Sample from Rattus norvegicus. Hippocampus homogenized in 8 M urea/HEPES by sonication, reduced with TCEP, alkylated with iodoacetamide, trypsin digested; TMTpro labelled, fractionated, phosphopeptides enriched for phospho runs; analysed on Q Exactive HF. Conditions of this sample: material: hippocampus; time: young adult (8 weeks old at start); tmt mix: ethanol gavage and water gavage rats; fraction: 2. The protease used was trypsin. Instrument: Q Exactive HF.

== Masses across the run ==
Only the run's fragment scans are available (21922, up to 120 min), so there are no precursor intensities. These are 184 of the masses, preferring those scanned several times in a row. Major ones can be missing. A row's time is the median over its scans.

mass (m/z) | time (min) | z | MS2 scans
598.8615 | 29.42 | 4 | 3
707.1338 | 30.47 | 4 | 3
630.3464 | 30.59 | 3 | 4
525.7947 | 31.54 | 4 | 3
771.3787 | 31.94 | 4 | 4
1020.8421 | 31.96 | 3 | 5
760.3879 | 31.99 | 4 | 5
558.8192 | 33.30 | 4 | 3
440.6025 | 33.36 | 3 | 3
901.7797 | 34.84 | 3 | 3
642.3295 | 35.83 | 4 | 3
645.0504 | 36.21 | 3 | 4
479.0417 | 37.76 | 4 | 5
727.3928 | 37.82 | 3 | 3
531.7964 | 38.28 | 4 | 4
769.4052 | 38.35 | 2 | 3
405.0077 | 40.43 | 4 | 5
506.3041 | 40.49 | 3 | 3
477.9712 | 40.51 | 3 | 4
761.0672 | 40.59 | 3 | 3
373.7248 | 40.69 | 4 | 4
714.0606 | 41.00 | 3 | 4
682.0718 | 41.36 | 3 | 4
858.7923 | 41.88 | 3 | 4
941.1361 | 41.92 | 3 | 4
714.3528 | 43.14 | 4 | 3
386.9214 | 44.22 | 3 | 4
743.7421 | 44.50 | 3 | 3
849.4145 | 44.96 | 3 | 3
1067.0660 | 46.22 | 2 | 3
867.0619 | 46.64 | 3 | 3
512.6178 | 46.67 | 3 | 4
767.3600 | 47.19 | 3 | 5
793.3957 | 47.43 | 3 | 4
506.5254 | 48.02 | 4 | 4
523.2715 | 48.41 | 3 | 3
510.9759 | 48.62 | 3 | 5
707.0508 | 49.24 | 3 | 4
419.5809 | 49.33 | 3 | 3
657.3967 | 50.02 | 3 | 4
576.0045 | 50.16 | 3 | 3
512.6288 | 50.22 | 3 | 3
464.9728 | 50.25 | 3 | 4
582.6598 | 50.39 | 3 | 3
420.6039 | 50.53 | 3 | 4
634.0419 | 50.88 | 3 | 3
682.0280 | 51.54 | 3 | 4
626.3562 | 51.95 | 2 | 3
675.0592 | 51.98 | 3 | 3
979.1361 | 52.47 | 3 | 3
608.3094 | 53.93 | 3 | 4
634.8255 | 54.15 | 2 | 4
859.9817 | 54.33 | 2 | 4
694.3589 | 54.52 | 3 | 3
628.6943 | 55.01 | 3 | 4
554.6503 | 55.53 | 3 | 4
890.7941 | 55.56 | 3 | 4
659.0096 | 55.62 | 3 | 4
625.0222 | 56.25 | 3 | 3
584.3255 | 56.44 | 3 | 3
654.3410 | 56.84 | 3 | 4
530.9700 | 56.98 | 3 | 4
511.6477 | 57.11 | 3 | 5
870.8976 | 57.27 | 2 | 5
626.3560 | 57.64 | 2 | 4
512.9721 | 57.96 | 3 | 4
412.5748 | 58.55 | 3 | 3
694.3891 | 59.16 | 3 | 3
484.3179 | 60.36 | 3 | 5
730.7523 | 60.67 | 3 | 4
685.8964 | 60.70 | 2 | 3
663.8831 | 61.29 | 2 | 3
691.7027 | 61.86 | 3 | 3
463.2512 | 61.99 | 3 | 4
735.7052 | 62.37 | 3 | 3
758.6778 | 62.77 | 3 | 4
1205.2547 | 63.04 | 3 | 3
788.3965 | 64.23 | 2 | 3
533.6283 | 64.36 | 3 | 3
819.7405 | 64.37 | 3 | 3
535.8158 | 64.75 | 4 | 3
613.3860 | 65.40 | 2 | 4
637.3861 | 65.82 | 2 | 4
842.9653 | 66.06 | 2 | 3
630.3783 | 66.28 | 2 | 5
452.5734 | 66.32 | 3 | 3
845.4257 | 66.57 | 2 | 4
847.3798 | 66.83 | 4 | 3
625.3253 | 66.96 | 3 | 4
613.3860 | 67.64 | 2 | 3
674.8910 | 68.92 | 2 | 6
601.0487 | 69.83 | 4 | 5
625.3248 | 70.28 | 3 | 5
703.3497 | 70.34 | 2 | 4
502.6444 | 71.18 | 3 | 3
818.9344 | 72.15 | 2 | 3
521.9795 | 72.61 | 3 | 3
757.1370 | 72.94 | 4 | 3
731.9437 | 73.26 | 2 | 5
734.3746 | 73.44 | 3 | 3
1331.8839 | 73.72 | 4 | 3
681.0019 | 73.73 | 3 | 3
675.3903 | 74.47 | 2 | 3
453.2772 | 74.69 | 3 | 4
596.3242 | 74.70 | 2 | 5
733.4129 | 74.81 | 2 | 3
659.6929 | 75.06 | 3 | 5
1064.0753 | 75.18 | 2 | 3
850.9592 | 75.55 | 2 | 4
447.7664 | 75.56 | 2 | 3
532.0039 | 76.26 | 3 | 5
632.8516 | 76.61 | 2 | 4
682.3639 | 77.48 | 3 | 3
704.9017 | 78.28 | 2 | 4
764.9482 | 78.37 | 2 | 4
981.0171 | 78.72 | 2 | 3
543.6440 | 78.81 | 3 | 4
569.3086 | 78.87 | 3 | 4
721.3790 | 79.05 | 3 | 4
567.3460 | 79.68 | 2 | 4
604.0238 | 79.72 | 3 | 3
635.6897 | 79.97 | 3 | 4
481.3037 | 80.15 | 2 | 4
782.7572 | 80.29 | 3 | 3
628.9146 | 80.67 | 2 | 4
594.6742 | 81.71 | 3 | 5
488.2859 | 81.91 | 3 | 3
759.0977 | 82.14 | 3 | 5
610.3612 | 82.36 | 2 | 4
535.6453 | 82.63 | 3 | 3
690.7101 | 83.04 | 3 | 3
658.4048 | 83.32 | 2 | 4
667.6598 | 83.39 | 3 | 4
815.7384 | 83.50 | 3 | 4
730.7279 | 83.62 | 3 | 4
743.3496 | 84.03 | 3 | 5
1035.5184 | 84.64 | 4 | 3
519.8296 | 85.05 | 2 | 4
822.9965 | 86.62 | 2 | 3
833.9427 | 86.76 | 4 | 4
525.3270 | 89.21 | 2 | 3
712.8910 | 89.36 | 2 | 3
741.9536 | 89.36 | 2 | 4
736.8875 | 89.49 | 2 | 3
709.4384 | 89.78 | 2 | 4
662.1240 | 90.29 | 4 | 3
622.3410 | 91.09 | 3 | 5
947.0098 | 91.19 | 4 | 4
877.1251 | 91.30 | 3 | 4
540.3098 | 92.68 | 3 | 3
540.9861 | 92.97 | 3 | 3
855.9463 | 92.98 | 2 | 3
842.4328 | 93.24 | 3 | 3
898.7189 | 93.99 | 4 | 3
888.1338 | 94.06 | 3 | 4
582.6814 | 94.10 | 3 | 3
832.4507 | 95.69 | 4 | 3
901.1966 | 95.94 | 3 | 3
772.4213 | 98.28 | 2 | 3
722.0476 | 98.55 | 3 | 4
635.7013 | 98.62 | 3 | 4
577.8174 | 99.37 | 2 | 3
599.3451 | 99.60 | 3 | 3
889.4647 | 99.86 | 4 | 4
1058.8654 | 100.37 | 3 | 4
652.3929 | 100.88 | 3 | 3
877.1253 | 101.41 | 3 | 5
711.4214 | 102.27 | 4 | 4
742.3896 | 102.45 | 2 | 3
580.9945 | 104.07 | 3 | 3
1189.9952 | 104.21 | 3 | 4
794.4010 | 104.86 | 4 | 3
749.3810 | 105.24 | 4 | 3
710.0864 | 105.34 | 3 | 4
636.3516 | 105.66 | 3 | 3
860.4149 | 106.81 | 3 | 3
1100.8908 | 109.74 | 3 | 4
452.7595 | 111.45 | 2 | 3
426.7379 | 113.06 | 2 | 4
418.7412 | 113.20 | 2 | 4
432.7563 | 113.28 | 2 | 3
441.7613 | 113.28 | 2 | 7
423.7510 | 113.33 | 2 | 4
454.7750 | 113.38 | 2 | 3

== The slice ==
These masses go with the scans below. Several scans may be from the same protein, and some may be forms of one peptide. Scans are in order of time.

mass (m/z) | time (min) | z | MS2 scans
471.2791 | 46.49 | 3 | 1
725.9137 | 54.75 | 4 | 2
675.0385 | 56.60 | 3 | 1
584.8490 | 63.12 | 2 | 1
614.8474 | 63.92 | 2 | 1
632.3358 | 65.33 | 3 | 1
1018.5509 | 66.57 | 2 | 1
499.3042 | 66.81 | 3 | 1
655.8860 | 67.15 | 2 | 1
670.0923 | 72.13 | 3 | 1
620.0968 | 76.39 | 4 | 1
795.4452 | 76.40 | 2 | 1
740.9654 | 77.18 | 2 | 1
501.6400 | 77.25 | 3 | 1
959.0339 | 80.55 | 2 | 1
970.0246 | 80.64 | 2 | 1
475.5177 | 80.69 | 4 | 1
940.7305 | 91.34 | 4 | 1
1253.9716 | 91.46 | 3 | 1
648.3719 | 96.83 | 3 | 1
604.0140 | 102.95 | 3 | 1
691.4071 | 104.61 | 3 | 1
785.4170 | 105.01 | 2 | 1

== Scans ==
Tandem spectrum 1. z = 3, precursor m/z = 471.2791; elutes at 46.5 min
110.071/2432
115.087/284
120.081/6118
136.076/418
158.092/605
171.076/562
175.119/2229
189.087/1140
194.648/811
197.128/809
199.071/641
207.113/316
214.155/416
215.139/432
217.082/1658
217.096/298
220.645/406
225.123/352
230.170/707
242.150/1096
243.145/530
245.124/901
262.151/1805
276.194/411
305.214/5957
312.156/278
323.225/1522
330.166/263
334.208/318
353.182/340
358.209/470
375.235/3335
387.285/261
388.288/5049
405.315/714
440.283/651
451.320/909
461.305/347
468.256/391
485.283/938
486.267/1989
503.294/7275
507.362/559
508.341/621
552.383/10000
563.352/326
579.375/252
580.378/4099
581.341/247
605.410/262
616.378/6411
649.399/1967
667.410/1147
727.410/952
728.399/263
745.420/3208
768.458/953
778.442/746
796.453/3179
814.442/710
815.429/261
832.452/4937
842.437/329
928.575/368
Identified fragments:
* 175.119 = y1 +R
* 262.151 = y2 +S
* 375.235 = y3 +L
* 503.294 = y4 +Q
* 616.378 = y5 +I
* 745.420 = y6 +E
* 832.452 = y7 +S
* 580.378 = b2 +K(tmtpro)F
* 667.410 = b3 +S
* 334.208 = b3²⁺
* 796.453 = b4 +E
* 158.092 = y1-NH3
* 245.124 = y2-NH3
* 358.209 = y3-NH3
* 485.283 = y4-H2O
* 486.267 = y4-NH3
* 243.145 = y4-H2O²⁺
* 727.410 = y6-H2O
* 728.399 = y6-NH3
* 814.442 = y7-H2O
* 815.429 = y7-NH3
* 563.352 = b2-NH3
* 649.399 = b3-H2O
* 778.442 = b4-H2O
* 405.315 = a1
* 552.383 = a2
* 768.458 = a4
* 189.087 = internal SE-CO
* 199.071 = internal SE-H2O
* 214.155 = internal IQ-CO
* 217.082 = internal SE
* 242.150 = internal IQ
* 312.156 = internal SEI-H2O
* 330.166 = internal SEI
* 120.081 = imm. F
* 305.214 = intact tag
Proposed peptide: K(tmtpro)FSEIQLSR
ID confidence: 0.98
Protein: Monofunctional C1-tetrahydrofolate synthase, mitochondrial (Mthfd1l, B2GUZ3)

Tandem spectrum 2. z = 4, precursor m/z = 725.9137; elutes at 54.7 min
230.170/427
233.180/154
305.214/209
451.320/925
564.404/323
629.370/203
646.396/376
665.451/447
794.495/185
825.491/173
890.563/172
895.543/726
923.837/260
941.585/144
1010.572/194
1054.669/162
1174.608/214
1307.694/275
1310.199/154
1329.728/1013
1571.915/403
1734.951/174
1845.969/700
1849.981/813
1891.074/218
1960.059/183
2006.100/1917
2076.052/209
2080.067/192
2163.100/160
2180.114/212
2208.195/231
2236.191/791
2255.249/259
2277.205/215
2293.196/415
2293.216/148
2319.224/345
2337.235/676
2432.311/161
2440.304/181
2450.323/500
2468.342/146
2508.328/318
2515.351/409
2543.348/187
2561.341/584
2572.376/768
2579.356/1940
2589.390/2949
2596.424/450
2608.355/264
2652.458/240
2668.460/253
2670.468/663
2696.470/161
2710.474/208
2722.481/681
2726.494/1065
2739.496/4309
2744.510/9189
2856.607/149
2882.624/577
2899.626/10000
Identified fragments:
* 451.320 = y1 +K(tmtpro)
* 564.404 = y2 +I
* 665.451 = y3 +T
* 794.495 = y4 +E
* 895.543 = y5 +T
* 1010.572 = y6 +D
* 1571.915 = y8 +K(tmtpro)E
* 1960.059 = y11 +IC(cam)D
* 2255.249 = y14 +PVV
* 646.396 = b3 +(tmtpro)-QGR
* 941.585 = b6 +PVV
* 1054.669 = b7 +I
* 1329.728 = b9 +C(cam)D
* 1891.074 = b11 +K(tmtpro)E
* 2006.100 = b12 +D
* 2236.191 = b14 +TE
* 2337.235 = b15 +T
* 2450.323 = b16 +I
* 629.370 = b3-NH3
* 825.491 = b5-NH3
* 2319.224 = b15-H2O
* 2432.311 = b16-H2O
* 2208.195 = a14
* 305.214 = intact tag
Proposed peptide: (tmtpro)-QGRPVVIC(cam)DK(tmtpro)EDTETIK(tmtpro)
ID confidence: 0.99
Protein: Glutamine--fructose-6-phosphate aminotransferase [isomerizing] 1 (Gfpt1, P82808)

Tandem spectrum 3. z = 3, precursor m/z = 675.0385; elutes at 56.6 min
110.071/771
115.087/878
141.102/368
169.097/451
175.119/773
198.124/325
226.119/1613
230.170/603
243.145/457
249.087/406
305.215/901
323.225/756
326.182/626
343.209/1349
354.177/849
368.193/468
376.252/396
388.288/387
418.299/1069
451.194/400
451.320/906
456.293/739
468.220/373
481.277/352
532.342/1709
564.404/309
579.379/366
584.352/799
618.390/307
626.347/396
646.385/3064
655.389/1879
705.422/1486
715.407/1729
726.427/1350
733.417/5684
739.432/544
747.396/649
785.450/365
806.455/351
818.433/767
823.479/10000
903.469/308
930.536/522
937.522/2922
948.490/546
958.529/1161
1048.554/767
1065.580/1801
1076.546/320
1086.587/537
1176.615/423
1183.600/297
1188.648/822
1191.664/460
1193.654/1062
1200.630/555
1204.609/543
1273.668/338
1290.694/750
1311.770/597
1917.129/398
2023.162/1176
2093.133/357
Identified fragments:
* 175.119 = y1 +R
* 343.209 = y3 +PA
* 456.293 = y4 +L
* 584.352 = y5 +Q
* 655.389 = y6 +A
* 726.427 = y7 +A
* 823.479 = y8 +P
* 937.522 = y9 +N
* 1065.580 = y10 +Q
* 1290.694 = y12 +PQ
* 418.299 = b1 +(tmtpro)-L
* 532.342 = b2 +N
* 646.385 = b3 +N
* 733.417 = b4 +S
* 958.529 = b6 +PQ
* 1086.587 = b7 +Q
* 1200.630 = b8 +N
* 326.182 = y3-NH3
* 806.455 = y8-NH3
* 1048.554 = y10-NH3
* 1176.615 = y11-NH3
* 1273.668 = y12-NH3
* 715.407 = b4-H2O
* 1183.600 = b8-NH3
* 618.390 = a3
* 705.422 = a4
* 930.536 = a6
* 141.102 = internal PA-CO
* 169.097 = internal PA
* 198.124 = internal PQ-CO
* 226.119 = internal PQ
* 354.177 = internal PQQ
* 368.193 = internal PAAQ
* 468.220 = internal PQQN
* 481.277 = internal PAAQL
* 305.215 = intact tag
Proposed peptide: (tmtpro)-LNNSPQQNPAAQLPAR
ID confidence: 0.99
Protein: Unconventional myosin-VI (Myo6, A0A8I6ACM8)

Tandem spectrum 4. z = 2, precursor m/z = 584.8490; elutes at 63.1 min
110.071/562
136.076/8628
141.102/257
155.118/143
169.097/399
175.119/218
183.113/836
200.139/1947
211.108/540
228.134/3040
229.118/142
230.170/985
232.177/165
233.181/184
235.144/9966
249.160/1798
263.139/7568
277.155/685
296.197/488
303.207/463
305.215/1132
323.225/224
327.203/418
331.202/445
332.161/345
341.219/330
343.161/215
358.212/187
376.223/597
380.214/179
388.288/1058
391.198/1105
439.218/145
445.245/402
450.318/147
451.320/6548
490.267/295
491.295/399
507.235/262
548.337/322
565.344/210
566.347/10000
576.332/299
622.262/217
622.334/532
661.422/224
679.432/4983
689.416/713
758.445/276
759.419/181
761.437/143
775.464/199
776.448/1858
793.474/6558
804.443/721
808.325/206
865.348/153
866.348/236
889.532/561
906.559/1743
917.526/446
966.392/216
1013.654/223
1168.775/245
Identified fragments:
* 451.320 = y1 +K(tmtpro)
* 566.347 = y2 +D
* 679.432 = y3 +L
* 793.474 = y4 +N
* 906.559 = y5 +I
* 263.139 = b2 +VY
* 376.223 = b3 +I
* 490.267 = b4 +N
* 548.337 = y2-H2O
* 661.422 = y3-H2O
* 775.464 = y4-H2O
* 776.448 = y4-NH3
* 889.532 = y5-NH3
* 358.212 = b3-H2O
* 235.144 = a2
* 576.332 = prec-NH3²⁺
* 200.139 = internal IN-CO
* 228.134 = internal IN
* 229.118 = internal LD
* 249.160 = internal YI-CO
* 277.155 = internal YI
* 341.219 = internal INL
* 343.161 = internal NLD
* 391.198 = internal YIN
* 136.076 = imm. Y
* 305.215 = intact tag
Proposed peptide: VYINLDK(tmtpro)
ID confidence: 0.98
Protein: NADH dehydrogenase [ubiquinone] iron-sulfur protein 6, mitochondrial (Ndufs6, D3ZCZ9)

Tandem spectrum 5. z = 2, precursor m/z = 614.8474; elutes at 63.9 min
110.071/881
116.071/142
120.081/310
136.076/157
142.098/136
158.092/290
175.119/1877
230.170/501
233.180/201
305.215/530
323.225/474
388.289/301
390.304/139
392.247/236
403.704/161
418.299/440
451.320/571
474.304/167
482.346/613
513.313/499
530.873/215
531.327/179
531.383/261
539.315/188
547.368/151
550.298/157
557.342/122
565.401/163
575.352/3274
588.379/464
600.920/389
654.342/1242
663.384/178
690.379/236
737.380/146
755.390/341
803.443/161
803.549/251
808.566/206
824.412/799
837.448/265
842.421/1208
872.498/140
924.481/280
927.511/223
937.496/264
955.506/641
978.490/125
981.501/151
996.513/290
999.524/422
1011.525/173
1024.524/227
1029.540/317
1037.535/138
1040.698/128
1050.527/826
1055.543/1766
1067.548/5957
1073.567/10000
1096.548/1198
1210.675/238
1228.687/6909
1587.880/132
Identified fragments:
* 175.119 = y1 +R
* 474.304 = y4 +SLV
* 575.352 = y5 +T
* 690.379 = y6 +D
* 837.448 = y7 +F
* 392.247 = b1 +(tmtpro)-S
* 539.315 = b2 +F
* 654.342 = b3 +D
* 755.390 = b4 +T
* 842.421 = b5 +S
* 955.506 = b6 +L
* 158.092 = y1-NH3
* 557.342 = y5-H2O
* 737.380 = b4-H2O
* 824.412 = b5-H2O
* 937.496 = b6-H2O
* 927.511 = a6
* 1228.687 = prec
* 120.081 = imm. F
* 305.215 = intact tag
Proposed peptide: (tmtpro)-SFDTSLVR
ID confidence: 0.99
Protein: Renin receptor (Atp6ap2, Q6AXS4)

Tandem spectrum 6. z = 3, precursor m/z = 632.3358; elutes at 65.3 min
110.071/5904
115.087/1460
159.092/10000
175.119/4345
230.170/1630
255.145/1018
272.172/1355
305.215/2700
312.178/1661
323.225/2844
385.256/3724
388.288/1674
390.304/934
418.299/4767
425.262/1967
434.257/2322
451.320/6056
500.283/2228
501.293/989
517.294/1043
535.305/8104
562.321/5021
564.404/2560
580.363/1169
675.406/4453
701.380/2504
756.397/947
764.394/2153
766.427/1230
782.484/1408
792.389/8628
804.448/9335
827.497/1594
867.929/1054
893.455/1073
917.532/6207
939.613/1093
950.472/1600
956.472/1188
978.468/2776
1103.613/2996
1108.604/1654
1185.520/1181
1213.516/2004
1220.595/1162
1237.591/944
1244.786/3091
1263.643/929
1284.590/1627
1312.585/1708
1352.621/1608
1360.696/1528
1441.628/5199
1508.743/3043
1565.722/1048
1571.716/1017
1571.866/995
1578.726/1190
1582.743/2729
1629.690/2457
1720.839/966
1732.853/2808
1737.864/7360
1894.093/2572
Identified fragments:
* 175.119 = y1 +R
* 312.178 = y2 +H
* 425.262 = y3 +L
* 562.321 = y4 +H
* 675.406 = y5 +I
* 804.448 = y6 +E
* 917.532 = y7 +I
* 1103.613 = y8 +W
* 1263.643 = y9 +C(cam)
* 1360.696 = y10 +P
* 434.257 = b1 +(tmtpro)-E
* 535.305 = b2 +T
* 792.389 = b4 +PC(cam)
* 978.468 = b5 +W
* 1220.595 = b7 +IE
* 517.294 = b2-H2O
* 764.394 = a4
* 950.472 = a5
* 501.293 = internal IHLH
* 110.071 = imm. H
* 159.092 = imm. W
* 305.215 = intact tag
Proposed peptide: (tmtpro)-ETPC(cam)WIEIHLHR
ID confidence: 0.99
Protein: Mothers against decapentaplegic homolog 4 (Smad4, O70437)

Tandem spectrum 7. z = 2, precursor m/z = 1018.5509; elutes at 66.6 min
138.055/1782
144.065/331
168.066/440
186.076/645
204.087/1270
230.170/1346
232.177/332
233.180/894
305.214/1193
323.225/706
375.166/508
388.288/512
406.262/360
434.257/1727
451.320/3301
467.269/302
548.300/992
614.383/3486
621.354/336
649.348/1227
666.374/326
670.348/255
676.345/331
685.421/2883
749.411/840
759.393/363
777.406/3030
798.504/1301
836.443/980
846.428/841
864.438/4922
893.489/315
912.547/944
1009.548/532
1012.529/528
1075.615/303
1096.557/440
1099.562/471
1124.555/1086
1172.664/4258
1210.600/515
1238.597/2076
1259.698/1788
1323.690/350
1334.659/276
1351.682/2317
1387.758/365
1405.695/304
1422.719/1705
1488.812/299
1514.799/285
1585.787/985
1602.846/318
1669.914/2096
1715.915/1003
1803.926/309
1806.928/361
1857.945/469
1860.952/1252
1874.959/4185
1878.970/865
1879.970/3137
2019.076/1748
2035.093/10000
Identified fragments:
* 451.320 = y1 +K(tmtpro)
* 614.383 = y2 +Y
* 685.421 = y3 +A
* 798.504 = y4 +L
* 912.547 = y5 +N
* 1075.615 = y6 +Y
* 1172.664 = y7 +P
* 1259.698 = y8 +S
* 1387.758 = y9 +Q
* 1488.812 = y10 +T
* 1602.846 = y11 +N
* 434.257 = b1 +(tmtpro)-E
* 548.300 = b2 +N
* 649.348 = b3 +T
* 777.406 = b4 +Q
* 864.438 = b5 +S
* 1124.555 = b7 +PY
* 1238.597 = b8 +N
* 1351.682 = b9 +L
* 1422.719 = b10 +A
* 1585.787 = b11 +Y
* 759.393 = b4-H2O
* 846.428 = b5-H2O
* 1334.659 = b9-NH3
* 1405.695 = b10-NH3
* 406.262 = a1
* 621.354 = a3
* 749.411 = a4
* 836.443 = a5
* 1096.557 = a7
* 1210.600 = a8
* 1323.690 = a9
* 1009.548 = prec-H2O²⁺
* 375.166 = internal PYN
* 305.214 = intact tag
Proposed peptide: (tmtpro)-ENTQSPYNLAYK(tmtpro)
ID confidence: 0.99
Protein: Renin receptor (Atp6ap2, Q6AXS4)

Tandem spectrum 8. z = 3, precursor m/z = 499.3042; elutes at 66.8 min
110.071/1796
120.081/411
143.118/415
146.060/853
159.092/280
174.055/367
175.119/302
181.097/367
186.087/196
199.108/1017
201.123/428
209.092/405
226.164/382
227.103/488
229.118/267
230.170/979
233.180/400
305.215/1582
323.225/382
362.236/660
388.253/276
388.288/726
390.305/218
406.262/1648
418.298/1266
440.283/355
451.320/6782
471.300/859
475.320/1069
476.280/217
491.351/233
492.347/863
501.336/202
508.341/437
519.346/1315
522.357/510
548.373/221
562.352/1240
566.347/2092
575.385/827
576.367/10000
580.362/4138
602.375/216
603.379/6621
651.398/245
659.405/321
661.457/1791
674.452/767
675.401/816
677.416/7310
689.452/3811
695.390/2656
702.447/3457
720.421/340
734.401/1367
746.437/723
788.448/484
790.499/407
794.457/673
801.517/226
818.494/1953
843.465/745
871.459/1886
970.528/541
Identified fragments:
* 451.320 = y1 +K(tmtpro)
* 226.164 = y1²⁺
* 566.347 = y2 +D
* 695.390 = y3 +E
* 794.457 = y4 +V
* 418.298 = b1 +(tmtpro)-L
* 475.320 = b2 +G
* 603.379 = b3 +Q
* 702.447 = b4 +V
* 801.517 = b5 +V
* 390.305 = a1
* 575.385 = a3
* 674.452 = a4
* 305.215 = intact tag
Proposed peptide: (tmtpro)-LGQVVEDK(tmtpro)
ID confidence: 0.98
Protein: cGMP-dependent 3',5'-cyclic phosphodiesterase (Pde2a, Q01062)
Likely co-fragmented peptide: (tmtpro)-TLGIEPEK(tmtpro) [z=3] - b2 519.346, b3 576.367, y2 580.362, y3 677.416, b4 689.452, b5 818.494

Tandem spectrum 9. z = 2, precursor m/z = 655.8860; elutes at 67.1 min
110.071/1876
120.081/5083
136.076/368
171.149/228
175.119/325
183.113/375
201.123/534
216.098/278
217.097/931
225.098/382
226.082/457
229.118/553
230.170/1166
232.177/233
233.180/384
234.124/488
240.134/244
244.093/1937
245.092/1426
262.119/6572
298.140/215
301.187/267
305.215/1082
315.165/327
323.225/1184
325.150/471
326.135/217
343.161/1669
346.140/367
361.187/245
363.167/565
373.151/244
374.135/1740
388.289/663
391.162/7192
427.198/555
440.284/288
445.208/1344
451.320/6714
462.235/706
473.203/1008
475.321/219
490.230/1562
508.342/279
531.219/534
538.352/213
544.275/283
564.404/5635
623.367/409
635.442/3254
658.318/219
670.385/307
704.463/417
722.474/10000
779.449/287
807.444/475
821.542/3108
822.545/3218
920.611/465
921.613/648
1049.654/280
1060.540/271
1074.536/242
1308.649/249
Identified fragments:
* 451.320 = y1 +K(tmtpro)
* 564.404 = y2 +L
* 635.442 = y3 +A
* 722.474 = y4 +S
* 821.542 = y5 +V
* 920.611 = y6 +V
* 1049.654 = y7 +E
* 262.119 = b2 +FN
* 391.162 = b3 +E
* 490.230 = b4 +V
* 704.463 = y4-H2O
* 245.092 = b2-NH3
* 373.151 = b3-H2O
* 374.135 = b3-NH3
* 473.203 = b4-NH3
* 658.318 = b6-H2O
* 234.124 = a2
* 363.167 = a3
* 462.235 = a4
* 201.123 = internal EV-CO
* 216.098 = internal NE-CO
* 226.082 = internal NE-H2O
* 229.118 = internal EV
* 244.093 = internal NE
* 325.150 = internal NEV-H2O
* 343.161 = internal NEV
* 120.081 = imm. F
* 305.215 = intact tag
* 822.545 = y5 iso1
Proposed peptide: FNEVVSALK(tmtpro)
ID confidence: 0.99
Protein: Unconventional myosin-VI (Myo6, A0A8I6ACM8)

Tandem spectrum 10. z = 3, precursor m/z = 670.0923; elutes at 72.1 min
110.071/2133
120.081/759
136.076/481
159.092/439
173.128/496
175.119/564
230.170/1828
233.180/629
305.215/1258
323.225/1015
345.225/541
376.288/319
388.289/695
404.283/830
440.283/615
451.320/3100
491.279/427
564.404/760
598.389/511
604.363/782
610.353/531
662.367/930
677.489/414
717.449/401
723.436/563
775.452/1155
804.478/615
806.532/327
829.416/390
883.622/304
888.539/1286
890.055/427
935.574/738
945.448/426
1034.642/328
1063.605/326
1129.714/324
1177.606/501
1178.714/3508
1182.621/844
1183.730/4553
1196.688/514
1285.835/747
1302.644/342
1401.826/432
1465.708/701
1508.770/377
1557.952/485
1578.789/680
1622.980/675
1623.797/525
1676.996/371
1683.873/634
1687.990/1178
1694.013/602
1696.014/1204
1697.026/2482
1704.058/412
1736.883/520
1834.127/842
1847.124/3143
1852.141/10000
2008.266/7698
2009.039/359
Identified fragments:
* 451.320 = y1 +K(tmtpro)
* 883.622 = y2 +K(tmtpro)
* 1285.835 = y6
* 610.353 = b3 +(tmtpro)-GTF
* 723.436 = b4 +L
* 1557.952 = b9
* 2008.266 = prec
* 120.081 = imm. F
* 305.215 = intact tag
Proposed peptide: (tmtpro)-GTFLSTTLK(tmtpro)K(tmtpro)
ID confidence: 0.90
Protein: Membrane-associated guanylate kinase, WW and PDZ domain-containing protein 2 (Magi2, O88382)

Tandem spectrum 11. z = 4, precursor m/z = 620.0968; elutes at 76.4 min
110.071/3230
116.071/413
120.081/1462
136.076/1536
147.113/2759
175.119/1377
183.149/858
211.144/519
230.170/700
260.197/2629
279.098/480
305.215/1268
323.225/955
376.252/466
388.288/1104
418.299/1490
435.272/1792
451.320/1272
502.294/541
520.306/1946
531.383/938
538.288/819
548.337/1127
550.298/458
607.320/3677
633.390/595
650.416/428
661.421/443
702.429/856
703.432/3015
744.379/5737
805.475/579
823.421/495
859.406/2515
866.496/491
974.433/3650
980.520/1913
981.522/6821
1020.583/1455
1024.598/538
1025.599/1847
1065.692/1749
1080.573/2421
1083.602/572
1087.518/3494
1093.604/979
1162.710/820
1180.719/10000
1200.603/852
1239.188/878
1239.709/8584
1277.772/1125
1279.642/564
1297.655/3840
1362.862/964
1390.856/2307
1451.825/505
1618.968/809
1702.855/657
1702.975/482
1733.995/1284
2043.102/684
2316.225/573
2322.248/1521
Identified fragments:
* 175.119 = y1 +R
* 435.272 = y3 +FI
* 550.298 = y4 +D
* 607.320 = y5 +G
* 744.379 = y6 +H
* 859.406 = y7 +D
* 974.433 = y8 +D
* 1087.518 = y9 +L
* 1200.603 = y10 +L
* 1297.655 = y11 +P
* 376.252 = b1 +(tmtpro)-A
* 520.306 = b3 +GS
* 633.390 = b4 +L
* 1065.692 = b5 +K(tmtpro)
* 1180.719 = b6 +D
* 1277.772 = b7 +P
* 1390.856 = b8 +L
* 1618.968 = b10 +LD
* 1733.995 = b11 +D
* 2043.102 = b14 +HGD
* 1279.642 = y11-H2O
* 502.294 = b3-H2O
* 1162.710 = b6-H2O
* 1362.862 = a8
* 1239.188 = prec²⁺
* 183.149 = internal PL-CO
* 211.144 = internal PL
* 548.337 = internal K(tmtpro)D
* 661.421 = internal LK(tmtpro)D
* 110.071 = imm. H
* 120.081 = imm. F
* 305.215 = intact tag
Proposed peptide: (tmtpro)-AGSLK(tmtpro)DPLLDDHGDFIR
ID confidence: 0.99
Protein: Unconventional myosin-VI (Myo6, A0A8I6ACM8)

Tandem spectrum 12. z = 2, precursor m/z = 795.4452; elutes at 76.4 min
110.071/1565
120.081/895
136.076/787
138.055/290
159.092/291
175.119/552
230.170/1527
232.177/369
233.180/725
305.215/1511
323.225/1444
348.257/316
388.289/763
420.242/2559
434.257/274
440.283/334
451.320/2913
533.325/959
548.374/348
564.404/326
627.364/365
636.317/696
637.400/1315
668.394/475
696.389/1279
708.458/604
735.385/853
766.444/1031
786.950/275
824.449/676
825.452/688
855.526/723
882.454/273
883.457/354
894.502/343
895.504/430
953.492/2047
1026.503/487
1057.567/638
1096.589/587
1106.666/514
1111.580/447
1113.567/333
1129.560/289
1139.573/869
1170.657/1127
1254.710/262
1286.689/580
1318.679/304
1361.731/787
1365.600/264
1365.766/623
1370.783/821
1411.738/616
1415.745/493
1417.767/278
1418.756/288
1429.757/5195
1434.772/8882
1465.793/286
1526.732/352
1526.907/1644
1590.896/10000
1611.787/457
Identified fragments:
* 451.320 = y1 +K(tmtpro)
* 637.400 = y2 +W
* 766.444 = y3 +E
* 894.502 = y4 +Q
* 1057.567 = y5 +Y
* 1170.657 = y6 +L
* 420.242 = b1 +(tmtpro)-D
* 533.325 = b2 +L
* 696.389 = b3 +Y
* 824.449 = b4 +Q
* 953.492 = b5 +E
* 1139.573 = b6 +W
* 668.394 = a3
* 1111.580 = a6
* 136.076 = imm. Y
* 159.092 = imm. W
* 305.215 = intact tag
* 825.452 = b4 iso1
Proposed peptide: (tmtpro)-DLYQEWK(tmtpro)
ID confidence: 0.99
Protein: Kinesin family member 13B (Kif13b, A0ABK0LK29)

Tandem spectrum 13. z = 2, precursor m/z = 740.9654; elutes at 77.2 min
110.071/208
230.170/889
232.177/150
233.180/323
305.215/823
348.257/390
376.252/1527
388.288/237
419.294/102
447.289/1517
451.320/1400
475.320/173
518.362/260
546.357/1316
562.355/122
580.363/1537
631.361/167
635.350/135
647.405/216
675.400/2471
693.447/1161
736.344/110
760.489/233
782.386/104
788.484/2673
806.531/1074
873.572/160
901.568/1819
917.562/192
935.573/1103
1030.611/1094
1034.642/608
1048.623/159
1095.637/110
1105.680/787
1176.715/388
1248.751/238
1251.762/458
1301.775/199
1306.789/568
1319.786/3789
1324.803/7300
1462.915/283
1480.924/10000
Identified fragments:
* 451.320 = y1 +K(tmtpro)
* 580.363 = y2 +E
* 693.447 = y3 +I
* 806.531 = y4 +L
* 935.573 = y5 +E
* 1034.642 = y6 +V
* 1105.680 = y7 +A
* 376.252 = b1 +(tmtpro)-A
* 447.289 = b2 +A
* 546.357 = b3 +V
* 675.400 = b4 +E
* 788.484 = b5 +L
* 901.568 = b6 +I
* 1030.611 = b7 +E
* 562.355 = y2-H2O
* 917.562 = y5-H2O
* 348.257 = a1
* 419.294 = a2
* 518.362 = a3
* 647.405 = a4
* 760.489 = a5
* 873.572 = a6
* 1480.924 = prec
* 305.215 = intact tag
Proposed peptide: (tmtpro)-AAVELIEK(tmtpro)
ID confidence: 0.99
Protein: Monofunctional C1-tetrahydrofolate synthase, mitochondrial (Mthfd1l, B2GUZ3)

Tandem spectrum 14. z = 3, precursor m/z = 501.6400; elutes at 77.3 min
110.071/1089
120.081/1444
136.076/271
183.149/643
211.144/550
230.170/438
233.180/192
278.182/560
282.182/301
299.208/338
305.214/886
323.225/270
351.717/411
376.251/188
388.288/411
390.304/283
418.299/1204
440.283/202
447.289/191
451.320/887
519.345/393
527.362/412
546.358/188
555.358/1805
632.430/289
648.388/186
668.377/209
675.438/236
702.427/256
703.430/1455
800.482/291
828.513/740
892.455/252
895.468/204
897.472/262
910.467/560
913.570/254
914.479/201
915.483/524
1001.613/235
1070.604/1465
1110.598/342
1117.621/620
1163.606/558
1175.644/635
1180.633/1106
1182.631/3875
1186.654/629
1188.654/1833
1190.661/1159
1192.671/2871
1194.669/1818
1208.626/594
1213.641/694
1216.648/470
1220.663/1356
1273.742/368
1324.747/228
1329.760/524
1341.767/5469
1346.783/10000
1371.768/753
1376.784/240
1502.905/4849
Identified fragments:
* 451.320 = y1 +K(tmtpro)
* 828.513 = y4 +LIE(na)
* 376.251 = b1 +(tmtpro)-A
* 447.289 = b2 +A
* 546.358 = b3 +V
* 1502.905 = prec
* 305.214 = intact tag
Proposed peptide: (tmtpro)-AAVELIEK(tmtpro) plus a sodium ion in place of a proton (+21.982 Da), site not determined
ID confidence: 0.35
Protein: Monofunctional C1-tetrahydrofolate synthase, mitochondrial (Mthfd1l, B2GUZ3), if the peptide is right

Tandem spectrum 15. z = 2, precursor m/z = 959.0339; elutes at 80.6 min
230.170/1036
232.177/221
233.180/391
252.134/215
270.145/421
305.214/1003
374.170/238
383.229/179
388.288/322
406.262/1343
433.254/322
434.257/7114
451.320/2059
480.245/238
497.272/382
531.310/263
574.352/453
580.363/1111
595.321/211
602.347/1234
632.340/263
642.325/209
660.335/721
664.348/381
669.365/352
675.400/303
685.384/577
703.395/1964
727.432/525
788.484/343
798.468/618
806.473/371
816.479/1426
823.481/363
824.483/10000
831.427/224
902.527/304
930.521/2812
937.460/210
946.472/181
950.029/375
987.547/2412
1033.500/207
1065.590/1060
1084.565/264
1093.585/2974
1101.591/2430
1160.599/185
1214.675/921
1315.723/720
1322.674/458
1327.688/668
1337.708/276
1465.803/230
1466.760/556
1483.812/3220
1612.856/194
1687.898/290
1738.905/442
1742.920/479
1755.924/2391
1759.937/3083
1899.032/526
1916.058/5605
Identified fragments:
* 451.320 = y1 +K(tmtpro)
* 580.363 = y2 +E
* 727.432 = y3 +F
* 824.483 = y4 +P
* 987.547 = y5 +Y
* 1101.591 = y6 +N
* 1214.675 = y7 +I
* 1315.723 = y8 +T
* 1483.812 = y10 +PA
* 434.257 = b1 +(tmtpro)-E
* 531.310 = b2 +P
* 602.347 = b3 +A
* 703.395 = b4 +T
* 816.479 = b5 +I
* 930.521 = b6 +N
* 1093.585 = b7 +Y
* 1337.708 = b9 +PF
* 1466.760 = b10 +E
* 806.473 = y4-H2O
* 1084.565 = y6-NH3
* 1465.803 = y10-H2O
* 685.384 = b4-H2O
* 798.468 = b5-H2O
* 406.262 = a1
* 574.352 = a3
* 675.400 = a4
* 788.484 = a5
* 902.527 = a6
* 1065.590 = a7
* 950.029 = prec-H2O²⁺
* 252.134 = internal PAT-H2O
* 270.145 = internal PAT
* 374.170 = internal PFE
* 383.229 = internal PATI
* 497.272 = internal PATIN
* 660.335 = internal PATINY
* 305.214 = intact tag
Proposed peptide: (tmtpro)-EPATINYPFEK(tmtpro)
ID confidence: 0.99
Protein: NADH dehydrogenase [ubiquinone] iron-sulfur protein 8, mitochondrial (Ndufs8, A0A8I6AL00)

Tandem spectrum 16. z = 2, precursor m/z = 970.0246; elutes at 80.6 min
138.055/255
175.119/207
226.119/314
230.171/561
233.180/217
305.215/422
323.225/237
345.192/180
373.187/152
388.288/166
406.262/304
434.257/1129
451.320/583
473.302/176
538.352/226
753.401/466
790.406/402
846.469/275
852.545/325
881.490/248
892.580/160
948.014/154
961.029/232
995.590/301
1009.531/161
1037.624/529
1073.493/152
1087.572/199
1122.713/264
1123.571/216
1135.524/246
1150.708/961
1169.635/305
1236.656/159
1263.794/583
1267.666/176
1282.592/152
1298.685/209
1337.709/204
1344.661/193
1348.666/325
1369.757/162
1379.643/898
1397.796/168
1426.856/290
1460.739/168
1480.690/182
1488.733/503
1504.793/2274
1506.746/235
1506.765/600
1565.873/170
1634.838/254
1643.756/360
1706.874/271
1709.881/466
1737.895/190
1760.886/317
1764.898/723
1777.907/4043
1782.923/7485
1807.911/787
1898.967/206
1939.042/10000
Identified fragments:
* 451.320 = y1 +K(tmtpro)
* 846.469 = y4 +PFE(na)
* 1009.531 = y5 +Y
* 1123.571 = y6 +N
* 1236.656 = y7 +I
* 753.401 = y10²⁺ +PAT
* 434.257 = b1 +(tmtpro)-E
* 1337.709 = b9
* 1488.733 = b10 +E(na)
* 406.262 = a1
* 1460.739 = a10
* 961.029 = prec-H2O²⁺
* 1939.042 = prec
* 305.215 = intact tag
Proposed peptide: (tmtpro)-EPATINYPFEK(tmtpro) with a sodium ion in place of a proton (+21.982 Da); the site is not settled
ID confidence: 0.40
Protein: NADH dehydrogenase [ubiquinone] iron-sulfur protein 8, mitochondrial (Ndufs8, A0A8I6AL00), if the peptide is right

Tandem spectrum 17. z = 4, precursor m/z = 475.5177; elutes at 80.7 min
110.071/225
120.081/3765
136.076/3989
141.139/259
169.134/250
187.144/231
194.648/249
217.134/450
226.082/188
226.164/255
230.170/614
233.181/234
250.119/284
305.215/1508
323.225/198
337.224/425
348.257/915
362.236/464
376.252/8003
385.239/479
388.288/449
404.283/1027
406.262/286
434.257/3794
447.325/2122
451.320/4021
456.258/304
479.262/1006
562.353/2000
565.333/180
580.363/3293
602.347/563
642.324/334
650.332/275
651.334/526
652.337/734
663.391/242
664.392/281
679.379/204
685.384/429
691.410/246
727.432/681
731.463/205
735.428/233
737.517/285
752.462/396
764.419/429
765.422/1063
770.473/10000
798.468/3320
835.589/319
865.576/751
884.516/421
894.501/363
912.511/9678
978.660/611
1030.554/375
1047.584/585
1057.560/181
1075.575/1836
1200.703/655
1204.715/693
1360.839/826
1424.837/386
Against scan 15, this peptide measures about 18.01 Da lighter. The peaks in common include scan 15's b1, b3, y1, y2 and y3. Shifted by that mass: that scan's b4 to 685.384, b5 to 798.468, b6 to 912.511, b7 to 1075.575.
Identified fragments:
* 451.320 = y1 +K(tmtpro)
* 226.164 = y1²⁺
* 580.363 = y2 +E
* 727.432 = y3 +F
* 434.257 = b1 +(tmtpro)-E
* 602.347 = b3 +PA
* 685.384 = b4 +T(-h2o)
* 798.468 = b5 +I
* 912.511 = b6 +N
* 1075.575 = b7 +Y
* 562.353 = y2-H2O
* 894.501 = b6-H2O
* 1057.560 = b7-H2O
* 406.262 = a1
* 770.473 = a5
* 884.516 = a6
* 1047.584 = a7
* 479.262 = internal PAT(-h2o)IN
* 642.324 = internal PAT(-h2o)INY
* 120.081 = imm. F
* 136.076 = imm. Y
* 305.215 = intact tag
Proposed peptide: (tmtpro)-EPAT(-h2o)INYPFEK(tmtpro)
ID confidence: 0.85
Protein: NADH dehydrogenase [ubiquinone] iron-sulfur protein 8, mitochondrial (Ndufs8, A0A8I6AL00)

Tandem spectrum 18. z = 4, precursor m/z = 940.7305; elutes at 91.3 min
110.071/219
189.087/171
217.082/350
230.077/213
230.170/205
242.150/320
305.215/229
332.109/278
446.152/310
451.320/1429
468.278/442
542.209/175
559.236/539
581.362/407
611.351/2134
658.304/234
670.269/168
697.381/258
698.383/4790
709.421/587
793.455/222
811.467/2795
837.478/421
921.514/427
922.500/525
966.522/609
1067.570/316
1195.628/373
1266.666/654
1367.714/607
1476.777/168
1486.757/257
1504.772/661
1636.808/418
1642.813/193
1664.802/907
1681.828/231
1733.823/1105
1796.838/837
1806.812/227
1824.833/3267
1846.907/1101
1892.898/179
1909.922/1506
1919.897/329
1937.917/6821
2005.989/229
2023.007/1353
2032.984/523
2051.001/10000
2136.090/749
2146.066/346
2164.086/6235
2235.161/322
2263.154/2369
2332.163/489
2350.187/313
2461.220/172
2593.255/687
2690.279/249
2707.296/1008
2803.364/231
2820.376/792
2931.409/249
Identified fragments:
* 451.320 = y1 +K(tmtpro)
* 611.351 = y2 +C(cam)
* 698.383 = y3 +S
* 811.467 = y4 +L
* 468.278 = b1 +(tmtpro)-Y
* 581.362 = b2 +L
* 709.421 = b3 +Q
* 837.478 = b4 +Q
* 966.522 = b5 +E
* 1067.570 = b6 +T
* 1195.628 = b7 +Q
* 1266.666 = b8 +A
* 1367.714 = b9 +T
* 1504.772 = b10 +H
* 1664.802 = b11 +C(cam)
* 1824.833 = b12 +C(cam)
* 1937.917 = b13 +L
* 2051.001 = b14 +L
* 2164.086 = b15 +L
* 2263.154 = b16 +V
* 2350.187 = b17 +S
* 793.455 = y4-H2O
* 921.514 = y5-H2O
* 922.500 = y5-NH3
* 1486.757 = b10-H2O
* 1806.812 = b12-H2O
* 1919.897 = b13-H2O
* 2032.984 = b14-H2O
* 2146.066 = b15-H2O
* 2332.163 = b17-H2O
* 2461.220 = b18-H2O
* 2690.279 = b20-H2O
* 2803.364 = b21-H2O
* 2931.409 = b22-H2O
* 1476.777 = a10
* 1636.808 = a11
* 1796.838 = a12
* 1909.922 = a13
* 2023.007 = a14
* 2136.090 = a15
* 2235.161 = a16
* 189.087 = internal SE-CO
* 217.082 = internal SE
* 230.077 = internal DN
* 242.150 = internal LQ
* 332.109 = internal SED
* 446.152 = internal SEDN
* 110.071 = imm. H
* 305.215 = intact tag
Proposed peptide: (tmtpro)-YLQQETQATHC(cam)C(cam)LLLVSEDNLQLSC(cam)K(tmtpro)
ID confidence: 0.99
Protein: cGMP-dependent 3',5'-cyclic phosphodiesterase (Pde2a, Q01062)

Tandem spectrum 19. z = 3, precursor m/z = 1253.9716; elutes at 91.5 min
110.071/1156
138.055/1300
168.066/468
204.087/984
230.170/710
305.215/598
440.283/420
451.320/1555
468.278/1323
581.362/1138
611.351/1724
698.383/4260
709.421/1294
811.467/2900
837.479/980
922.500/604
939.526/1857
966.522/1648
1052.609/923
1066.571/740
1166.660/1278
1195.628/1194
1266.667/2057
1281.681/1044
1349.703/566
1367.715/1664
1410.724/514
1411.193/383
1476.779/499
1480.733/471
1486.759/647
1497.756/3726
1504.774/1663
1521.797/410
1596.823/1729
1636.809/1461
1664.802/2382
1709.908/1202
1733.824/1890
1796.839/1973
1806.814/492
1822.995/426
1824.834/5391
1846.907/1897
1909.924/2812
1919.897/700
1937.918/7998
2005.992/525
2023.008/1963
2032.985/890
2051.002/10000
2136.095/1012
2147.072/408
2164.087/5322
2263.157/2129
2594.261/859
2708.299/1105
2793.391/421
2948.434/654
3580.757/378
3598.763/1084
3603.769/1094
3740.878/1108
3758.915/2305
Same neutral mass as scan 18, at another charge and at about the same time. Shared peaks include that scan's b13, b14, b15, b16, y1, y2, y3 and y4.
Identified fragments:
* 451.320 = y1 +K(tmtpro)
* 611.351 = y2 +C(cam)
* 698.383 = y3 +S
* 811.467 = y4 +L
* 939.526 = y5 +Q
* 1052.609 = y6 +L
* 1166.660 = y7 +N
* 1281.681 = y8 +D
* 1410.724 = y9 +E
* 1497.756 = y10 +S
* 1596.823 = y11 +V
* 1709.908 = y12 +L
* 1822.995 = y13 +L
* 468.278 = b1 +(tmtpro)-Y
* 581.362 = b2 +L
* 709.421 = b3 +Q
* 837.479 = b4 +Q
* 966.522 = b5 +E
* 1195.628 = b7 +TQ
* 1266.667 = b8 +A
* 1367.715 = b9 +T
* 1504.774 = b10 +H
* 1664.802 = b11 +C(cam)
* 1824.834 = b12 +C(cam)
* 1937.918 = b13 +L
* 2051.002 = b14 +L
* 2164.087 = b15 +L
* 2263.157 = b16 +V
* 2594.261 = b19 +SED
* 2708.299 = b20 +N
* 1411.193 = b21²⁺ +L
* 922.500 = y5-NH3
* 1480.733 = y10-NH3
* 1349.703 = b9-H2O
* 1486.759 = b10-H2O
* 1806.814 = b12-H2O
* 1919.897 = b13-H2O
* 2032.985 = b14-H2O
* 2147.072 = b15-NH3
* 440.283 = a1
* 1476.779 = a10
* 1636.809 = a11
* 1796.839 = a12
* 1909.924 = a13
* 2023.008 = a14
* 2136.095 = a15
* 110.071 = imm. H
* 305.215 = intact tag
Proposed peptide: (tmtpro)-YLQQETQATHC(cam)C(cam)LLLVSEDNLQLSC(cam)K(tmtpro)
ID confidence: 0.99
Protein: cGMP-dependent 3',5'-cyclic phosphodiesterase (Pde2a, Q01062)

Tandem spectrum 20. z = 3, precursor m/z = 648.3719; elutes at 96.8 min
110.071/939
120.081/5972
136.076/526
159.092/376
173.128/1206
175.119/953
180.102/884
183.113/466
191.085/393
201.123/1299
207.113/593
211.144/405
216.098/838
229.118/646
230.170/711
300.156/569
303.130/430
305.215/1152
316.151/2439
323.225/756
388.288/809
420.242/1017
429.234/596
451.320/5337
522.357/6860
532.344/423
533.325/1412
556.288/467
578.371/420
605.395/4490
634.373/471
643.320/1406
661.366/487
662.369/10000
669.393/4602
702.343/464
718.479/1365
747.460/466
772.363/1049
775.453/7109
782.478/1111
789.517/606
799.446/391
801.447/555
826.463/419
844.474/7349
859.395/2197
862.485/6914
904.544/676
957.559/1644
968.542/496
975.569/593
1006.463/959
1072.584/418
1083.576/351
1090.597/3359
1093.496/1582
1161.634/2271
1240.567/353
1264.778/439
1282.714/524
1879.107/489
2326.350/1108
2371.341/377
Identified fragments:
* 451.320 = y1 +K(tmtpro)
* 522.357 = y2 +A
* 669.393 = y3 +M(ox)
* 782.478 = y4 +L
* 968.542 = y6 +DA
* 420.242 = b1 +(tmtpro)-D
* 533.325 = b2 +L
* 662.369 = b3 +E
* 775.453 = b4 +I
* 862.485 = b5 +S
* 975.569 = b6 +I
* 1090.597 = b7 +D
* 1161.634 = b8 +A
* 605.395 = y3-CH4SO
* 718.479 = y4-CH4SO
* 789.517 = y5-CH4SO
* 904.544 = y6-CH4SO
* 844.474 = b5-H2O
* 957.559 = b6-H2O
* 1072.584 = b7-H2O
* 634.373 = a3
* 747.460 = a4
* 173.128 = internal IS-CO
* 183.113 = internal IS-H2O
* 201.123 = internal IS
* 229.118 = internal ID
* 300.156 = internal IDA
* 316.151 = internal SID
* 429.234 = internal ISID
* 305.215 = intact tag
Proposed peptide: (tmtpro)-DLEISIDALM(ox)AK(tmtpro)
ID confidence: 0.99
Protein: Unconventional myosin-VI (Myo6, A0A8I6ACM8)

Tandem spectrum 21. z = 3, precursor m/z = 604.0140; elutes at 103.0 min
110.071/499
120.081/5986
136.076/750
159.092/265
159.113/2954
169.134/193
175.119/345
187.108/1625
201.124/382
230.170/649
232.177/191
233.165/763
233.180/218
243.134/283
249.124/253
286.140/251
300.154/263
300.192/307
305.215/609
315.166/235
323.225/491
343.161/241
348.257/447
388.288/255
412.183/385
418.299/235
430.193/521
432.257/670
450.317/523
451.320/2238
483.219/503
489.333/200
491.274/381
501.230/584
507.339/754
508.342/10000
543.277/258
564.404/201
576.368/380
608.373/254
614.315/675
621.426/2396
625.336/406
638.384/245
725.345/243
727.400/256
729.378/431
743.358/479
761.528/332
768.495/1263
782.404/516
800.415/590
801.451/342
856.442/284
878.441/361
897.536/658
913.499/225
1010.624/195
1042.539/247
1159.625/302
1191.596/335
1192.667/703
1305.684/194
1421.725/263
Identified fragments:
* 451.320 = y1 +K(tmtpro)
* 508.342 = y2 +G
* 621.426 = y3 +I
* 768.495 = y4 +F
* 897.536 = y5 +E
* 1010.624 = y6 +L
* 187.108 = b2 +SV
* 300.192 = b3 +I
* 729.378 = b8
* 800.415 = b9 +A
* 913.499 = b10 +L
* 1042.539 = b11 +E
* 782.404 = b9-H2O
* 159.113 = a2
* 201.124 = internal IS
* 243.134 = internal LE
* 286.140 = internal GLD
* 300.154 = internal LDA
* 315.166 = internal ISGG
* 343.161 = internal GGLD
* 120.081 = imm. F
* 305.215 = intact tag
Proposed peptide: SVISGGLDALEFIGK(tmtpro)
ID confidence: 0.99
Protein: Family with sequence similarity 114, member A2 (Fam114a2, A0ABK0LAK6)

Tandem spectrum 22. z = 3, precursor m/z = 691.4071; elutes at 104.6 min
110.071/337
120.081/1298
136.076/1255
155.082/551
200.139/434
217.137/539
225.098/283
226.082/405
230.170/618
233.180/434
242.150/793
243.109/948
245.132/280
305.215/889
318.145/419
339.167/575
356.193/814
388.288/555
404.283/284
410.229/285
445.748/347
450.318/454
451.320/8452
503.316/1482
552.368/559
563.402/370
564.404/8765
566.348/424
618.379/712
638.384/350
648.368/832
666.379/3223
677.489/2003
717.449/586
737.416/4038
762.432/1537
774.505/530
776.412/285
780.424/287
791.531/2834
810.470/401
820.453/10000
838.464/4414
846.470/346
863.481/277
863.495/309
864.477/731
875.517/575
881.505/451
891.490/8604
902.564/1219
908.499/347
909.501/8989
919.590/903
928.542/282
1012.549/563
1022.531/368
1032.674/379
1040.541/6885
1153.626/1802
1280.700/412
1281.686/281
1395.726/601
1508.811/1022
Identified fragments:
* 451.320 = y1 +K(tmtpro)
* 564.404 = y2 +L
* 677.489 = y3 +L
* 791.531 = y4 +N
* 919.590 = y5 +Q
* 1032.674 = y6 +L
* 503.316 = b2 +(tmtpro)-PT
* 666.379 = b3 +Y
* 737.416 = b4 +A
* 838.464 = b5 +T
* 909.501 = b6 +A
* 1040.541 = b7 +M
* 1153.626 = b8 +L
* 1281.686 = b9 +Q
* 1395.726 = b10 +N
* 1508.811 = b11 +L
* 774.505 = y4-NH3
* 902.564 = y5-NH3
* 648.368 = b3-H2O
* 820.453 = b5-H2O
* 891.490 = b6-H2O
* 1022.531 = b7-H2O
* 638.384 = a3
* 810.470 = a5
* 881.505 = a6
* 1012.549 = a7
* 217.137 = internal ML-CO
* 242.150 = internal LQ
* 243.109 = internal QN
* 245.132 = internal ML
* 356.193 = internal LQN
* 136.076 = imm. Y
* 305.215 = intact tag
Proposed peptide: (tmtpro)-PTYATAMLQNLLK(tmtpro)
ID confidence: 0.99
Protein: Unconventional myosin-VI (Myo6, A0A8I6ACM8)

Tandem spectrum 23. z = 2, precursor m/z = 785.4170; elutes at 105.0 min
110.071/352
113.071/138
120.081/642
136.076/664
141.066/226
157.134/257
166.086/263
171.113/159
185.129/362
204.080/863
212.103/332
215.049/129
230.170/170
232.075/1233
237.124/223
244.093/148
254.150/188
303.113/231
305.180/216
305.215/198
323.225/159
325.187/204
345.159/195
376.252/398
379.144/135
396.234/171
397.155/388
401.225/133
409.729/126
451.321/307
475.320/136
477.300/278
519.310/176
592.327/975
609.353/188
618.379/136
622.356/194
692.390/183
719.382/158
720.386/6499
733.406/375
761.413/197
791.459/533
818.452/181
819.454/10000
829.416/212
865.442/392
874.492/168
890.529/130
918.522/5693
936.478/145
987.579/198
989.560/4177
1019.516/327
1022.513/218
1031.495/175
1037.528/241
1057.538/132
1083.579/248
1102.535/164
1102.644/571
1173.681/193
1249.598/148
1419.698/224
Identified fragments:
* 166.086 = y1 +F
* 237.124 = y2 +A
* 397.155 = y3 +C(cam)
* 376.252 = b1 +(tmtpro)-A
* 477.300 = b2 +T
* 592.327 = b3 +D
* 720.386 = b4 +Q
* 819.454 = b5 +V
* 918.522 = b6 +V
* 989.560 = b7 +A
* 1102.644 = b8 +L
* 1173.681 = b9 +A
* 379.144 = y3-H2O
* 692.390 = a4
* 791.459 = a5
* 890.529 = a6
* 157.134 = internal AL-CO
* 171.113 = internal VA
* 185.129 = internal AL
* 204.080 = internal AC(cam)-CO
* 232.075 = internal AC(cam)
* 244.093 = internal DQ
* 303.113 = internal AC(cam)A
* 345.159 = internal LAC(cam)
* 120.081 = imm. F
* 305.215 = intact tag
Proposed peptide: (tmtpro)-ATDQVVALAC(cam)AF
ID confidence: 0.99
Protein: cGMP-dependent 3',5'-cyclic phosphodiesterase (Pde2a, Q01062)

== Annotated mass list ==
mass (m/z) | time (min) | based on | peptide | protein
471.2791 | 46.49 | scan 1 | K(tmtpro)FSEIQLSR | Mthfd1l
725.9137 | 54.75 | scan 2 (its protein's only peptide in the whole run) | (tmtpro)-QGRPVVIC(cam)DK(tmtpro)EDTETIK(tmtpro) | Gfpt1 (rests on one peptide)
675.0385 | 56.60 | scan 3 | (tmtpro)-LNNSPQQNPAAQLPAR | Myo6
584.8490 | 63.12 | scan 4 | VYINLDK(tmtpro) | Ndufs6
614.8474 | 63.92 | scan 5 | (tmtpro)-SFDTSLVR | Atp6ap2
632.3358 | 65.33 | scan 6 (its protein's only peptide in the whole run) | (tmtpro)-ETPC(cam)WIEIHLHR | Smad4 (rests on one peptide)
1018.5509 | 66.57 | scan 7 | (tmtpro)-ENTQSPYNLAYK(tmtpro) | Atp6ap2
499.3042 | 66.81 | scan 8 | (tmtpro)-LGQVVEDK(tmtpro) | Pde2a
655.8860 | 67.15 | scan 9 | FNEVVSALK(tmtpro) | Myo6
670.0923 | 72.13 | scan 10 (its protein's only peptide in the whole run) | (tmtpro)-GTFLSTTLK(tmtpro)K(tmtpro) | Magi2 (rests on one peptide)
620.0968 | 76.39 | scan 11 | (tmtpro)-AGSLK(tmtpro)DPLLDDHGDFIR | Myo6
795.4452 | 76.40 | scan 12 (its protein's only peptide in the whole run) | (tmtpro)-DLYQEWK(tmtpro) | Kif13b (rests on one peptide)
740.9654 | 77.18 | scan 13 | (tmtpro)-AAVELIEK(tmtpro) | Mthfd1l
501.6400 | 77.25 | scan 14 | (tmtpro)-AAVELIEK(tmtpro) and a sodium ion in place of a proton (+21.982 Da), position not fixed by the fragments (only a guess) | Mthfd1l, if the peptide is right
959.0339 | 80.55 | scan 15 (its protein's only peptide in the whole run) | (tmtpro)-EPATINYPFEK(tmtpro) | Ndufs8 (rests on one peptide)
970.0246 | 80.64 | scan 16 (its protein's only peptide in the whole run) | (tmtpro)-EPATINYPFEK(tmtpro) and a sodium ion in place of a proton (+21.982 Da), position not fixed by the fragments (only a guess) | Ndufs8, if the peptide is right (rests on one peptide)
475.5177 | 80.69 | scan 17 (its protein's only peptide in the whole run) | (tmtpro)-EPAT(-h2o)INYPFEK(tmtpro) | Ndufs8 (rests on one peptide)
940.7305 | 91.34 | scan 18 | (tmtpro)-YLQQETQATHC(cam)C(cam)LLLVSEDNLQLSC(cam)K(tmtpro) | Pde2a
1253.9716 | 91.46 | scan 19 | (tmtpro)-YLQQETQATHC(cam)C(cam)LLLVSEDNLQLSC(cam)K(tmtpro) | Pde2a
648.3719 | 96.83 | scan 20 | (tmtpro)-DLEISIDALM(ox)AK(tmtpro) | Myo6
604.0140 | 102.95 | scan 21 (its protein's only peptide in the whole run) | SVISGGLDALEFIGK(tmtpro) | Fam114a2 (rests on one peptide)
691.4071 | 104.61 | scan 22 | (tmtpro)-PTYATAMLQNLLK(tmtpro) | Myo6
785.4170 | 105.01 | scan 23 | (tmtpro)-ATDQVVALAC(cam)AF | Pde2a

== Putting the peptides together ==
- Scans 1 and 13: 2 peptides of Monofunctional C1-tetrahydrofolate synthase, mitochondrial (Mthfd1l, B2GUZ3). These scans cover residues 205-212 and 530-538 of its 977 residues. Scan 14 may belong here too.
- Scans 3, 9, 11, 20 and 22: 5 peptides of Unconventional myosin-VI (Myo6, A0A8I6ACM8). These scans cover residues 303-319, 853-861, 873-884, 1152-1167 and 1282-1294 of its 1294 residues.
- Scans 5 and 7: 2 peptides of Renin receptor (Atp6ap2, Q6AXS4). These scans cover residues 269-276 and 287-298 of its 350 residues.
- Scans 8, 18, 19 and 23: 3 peptides of cGMP-dependent 3',5'-cyclic phosphodiesterase (Pde2a, Q01062). These scans cover residues 239-264, 284-291 and 327-338 of its 928 residues.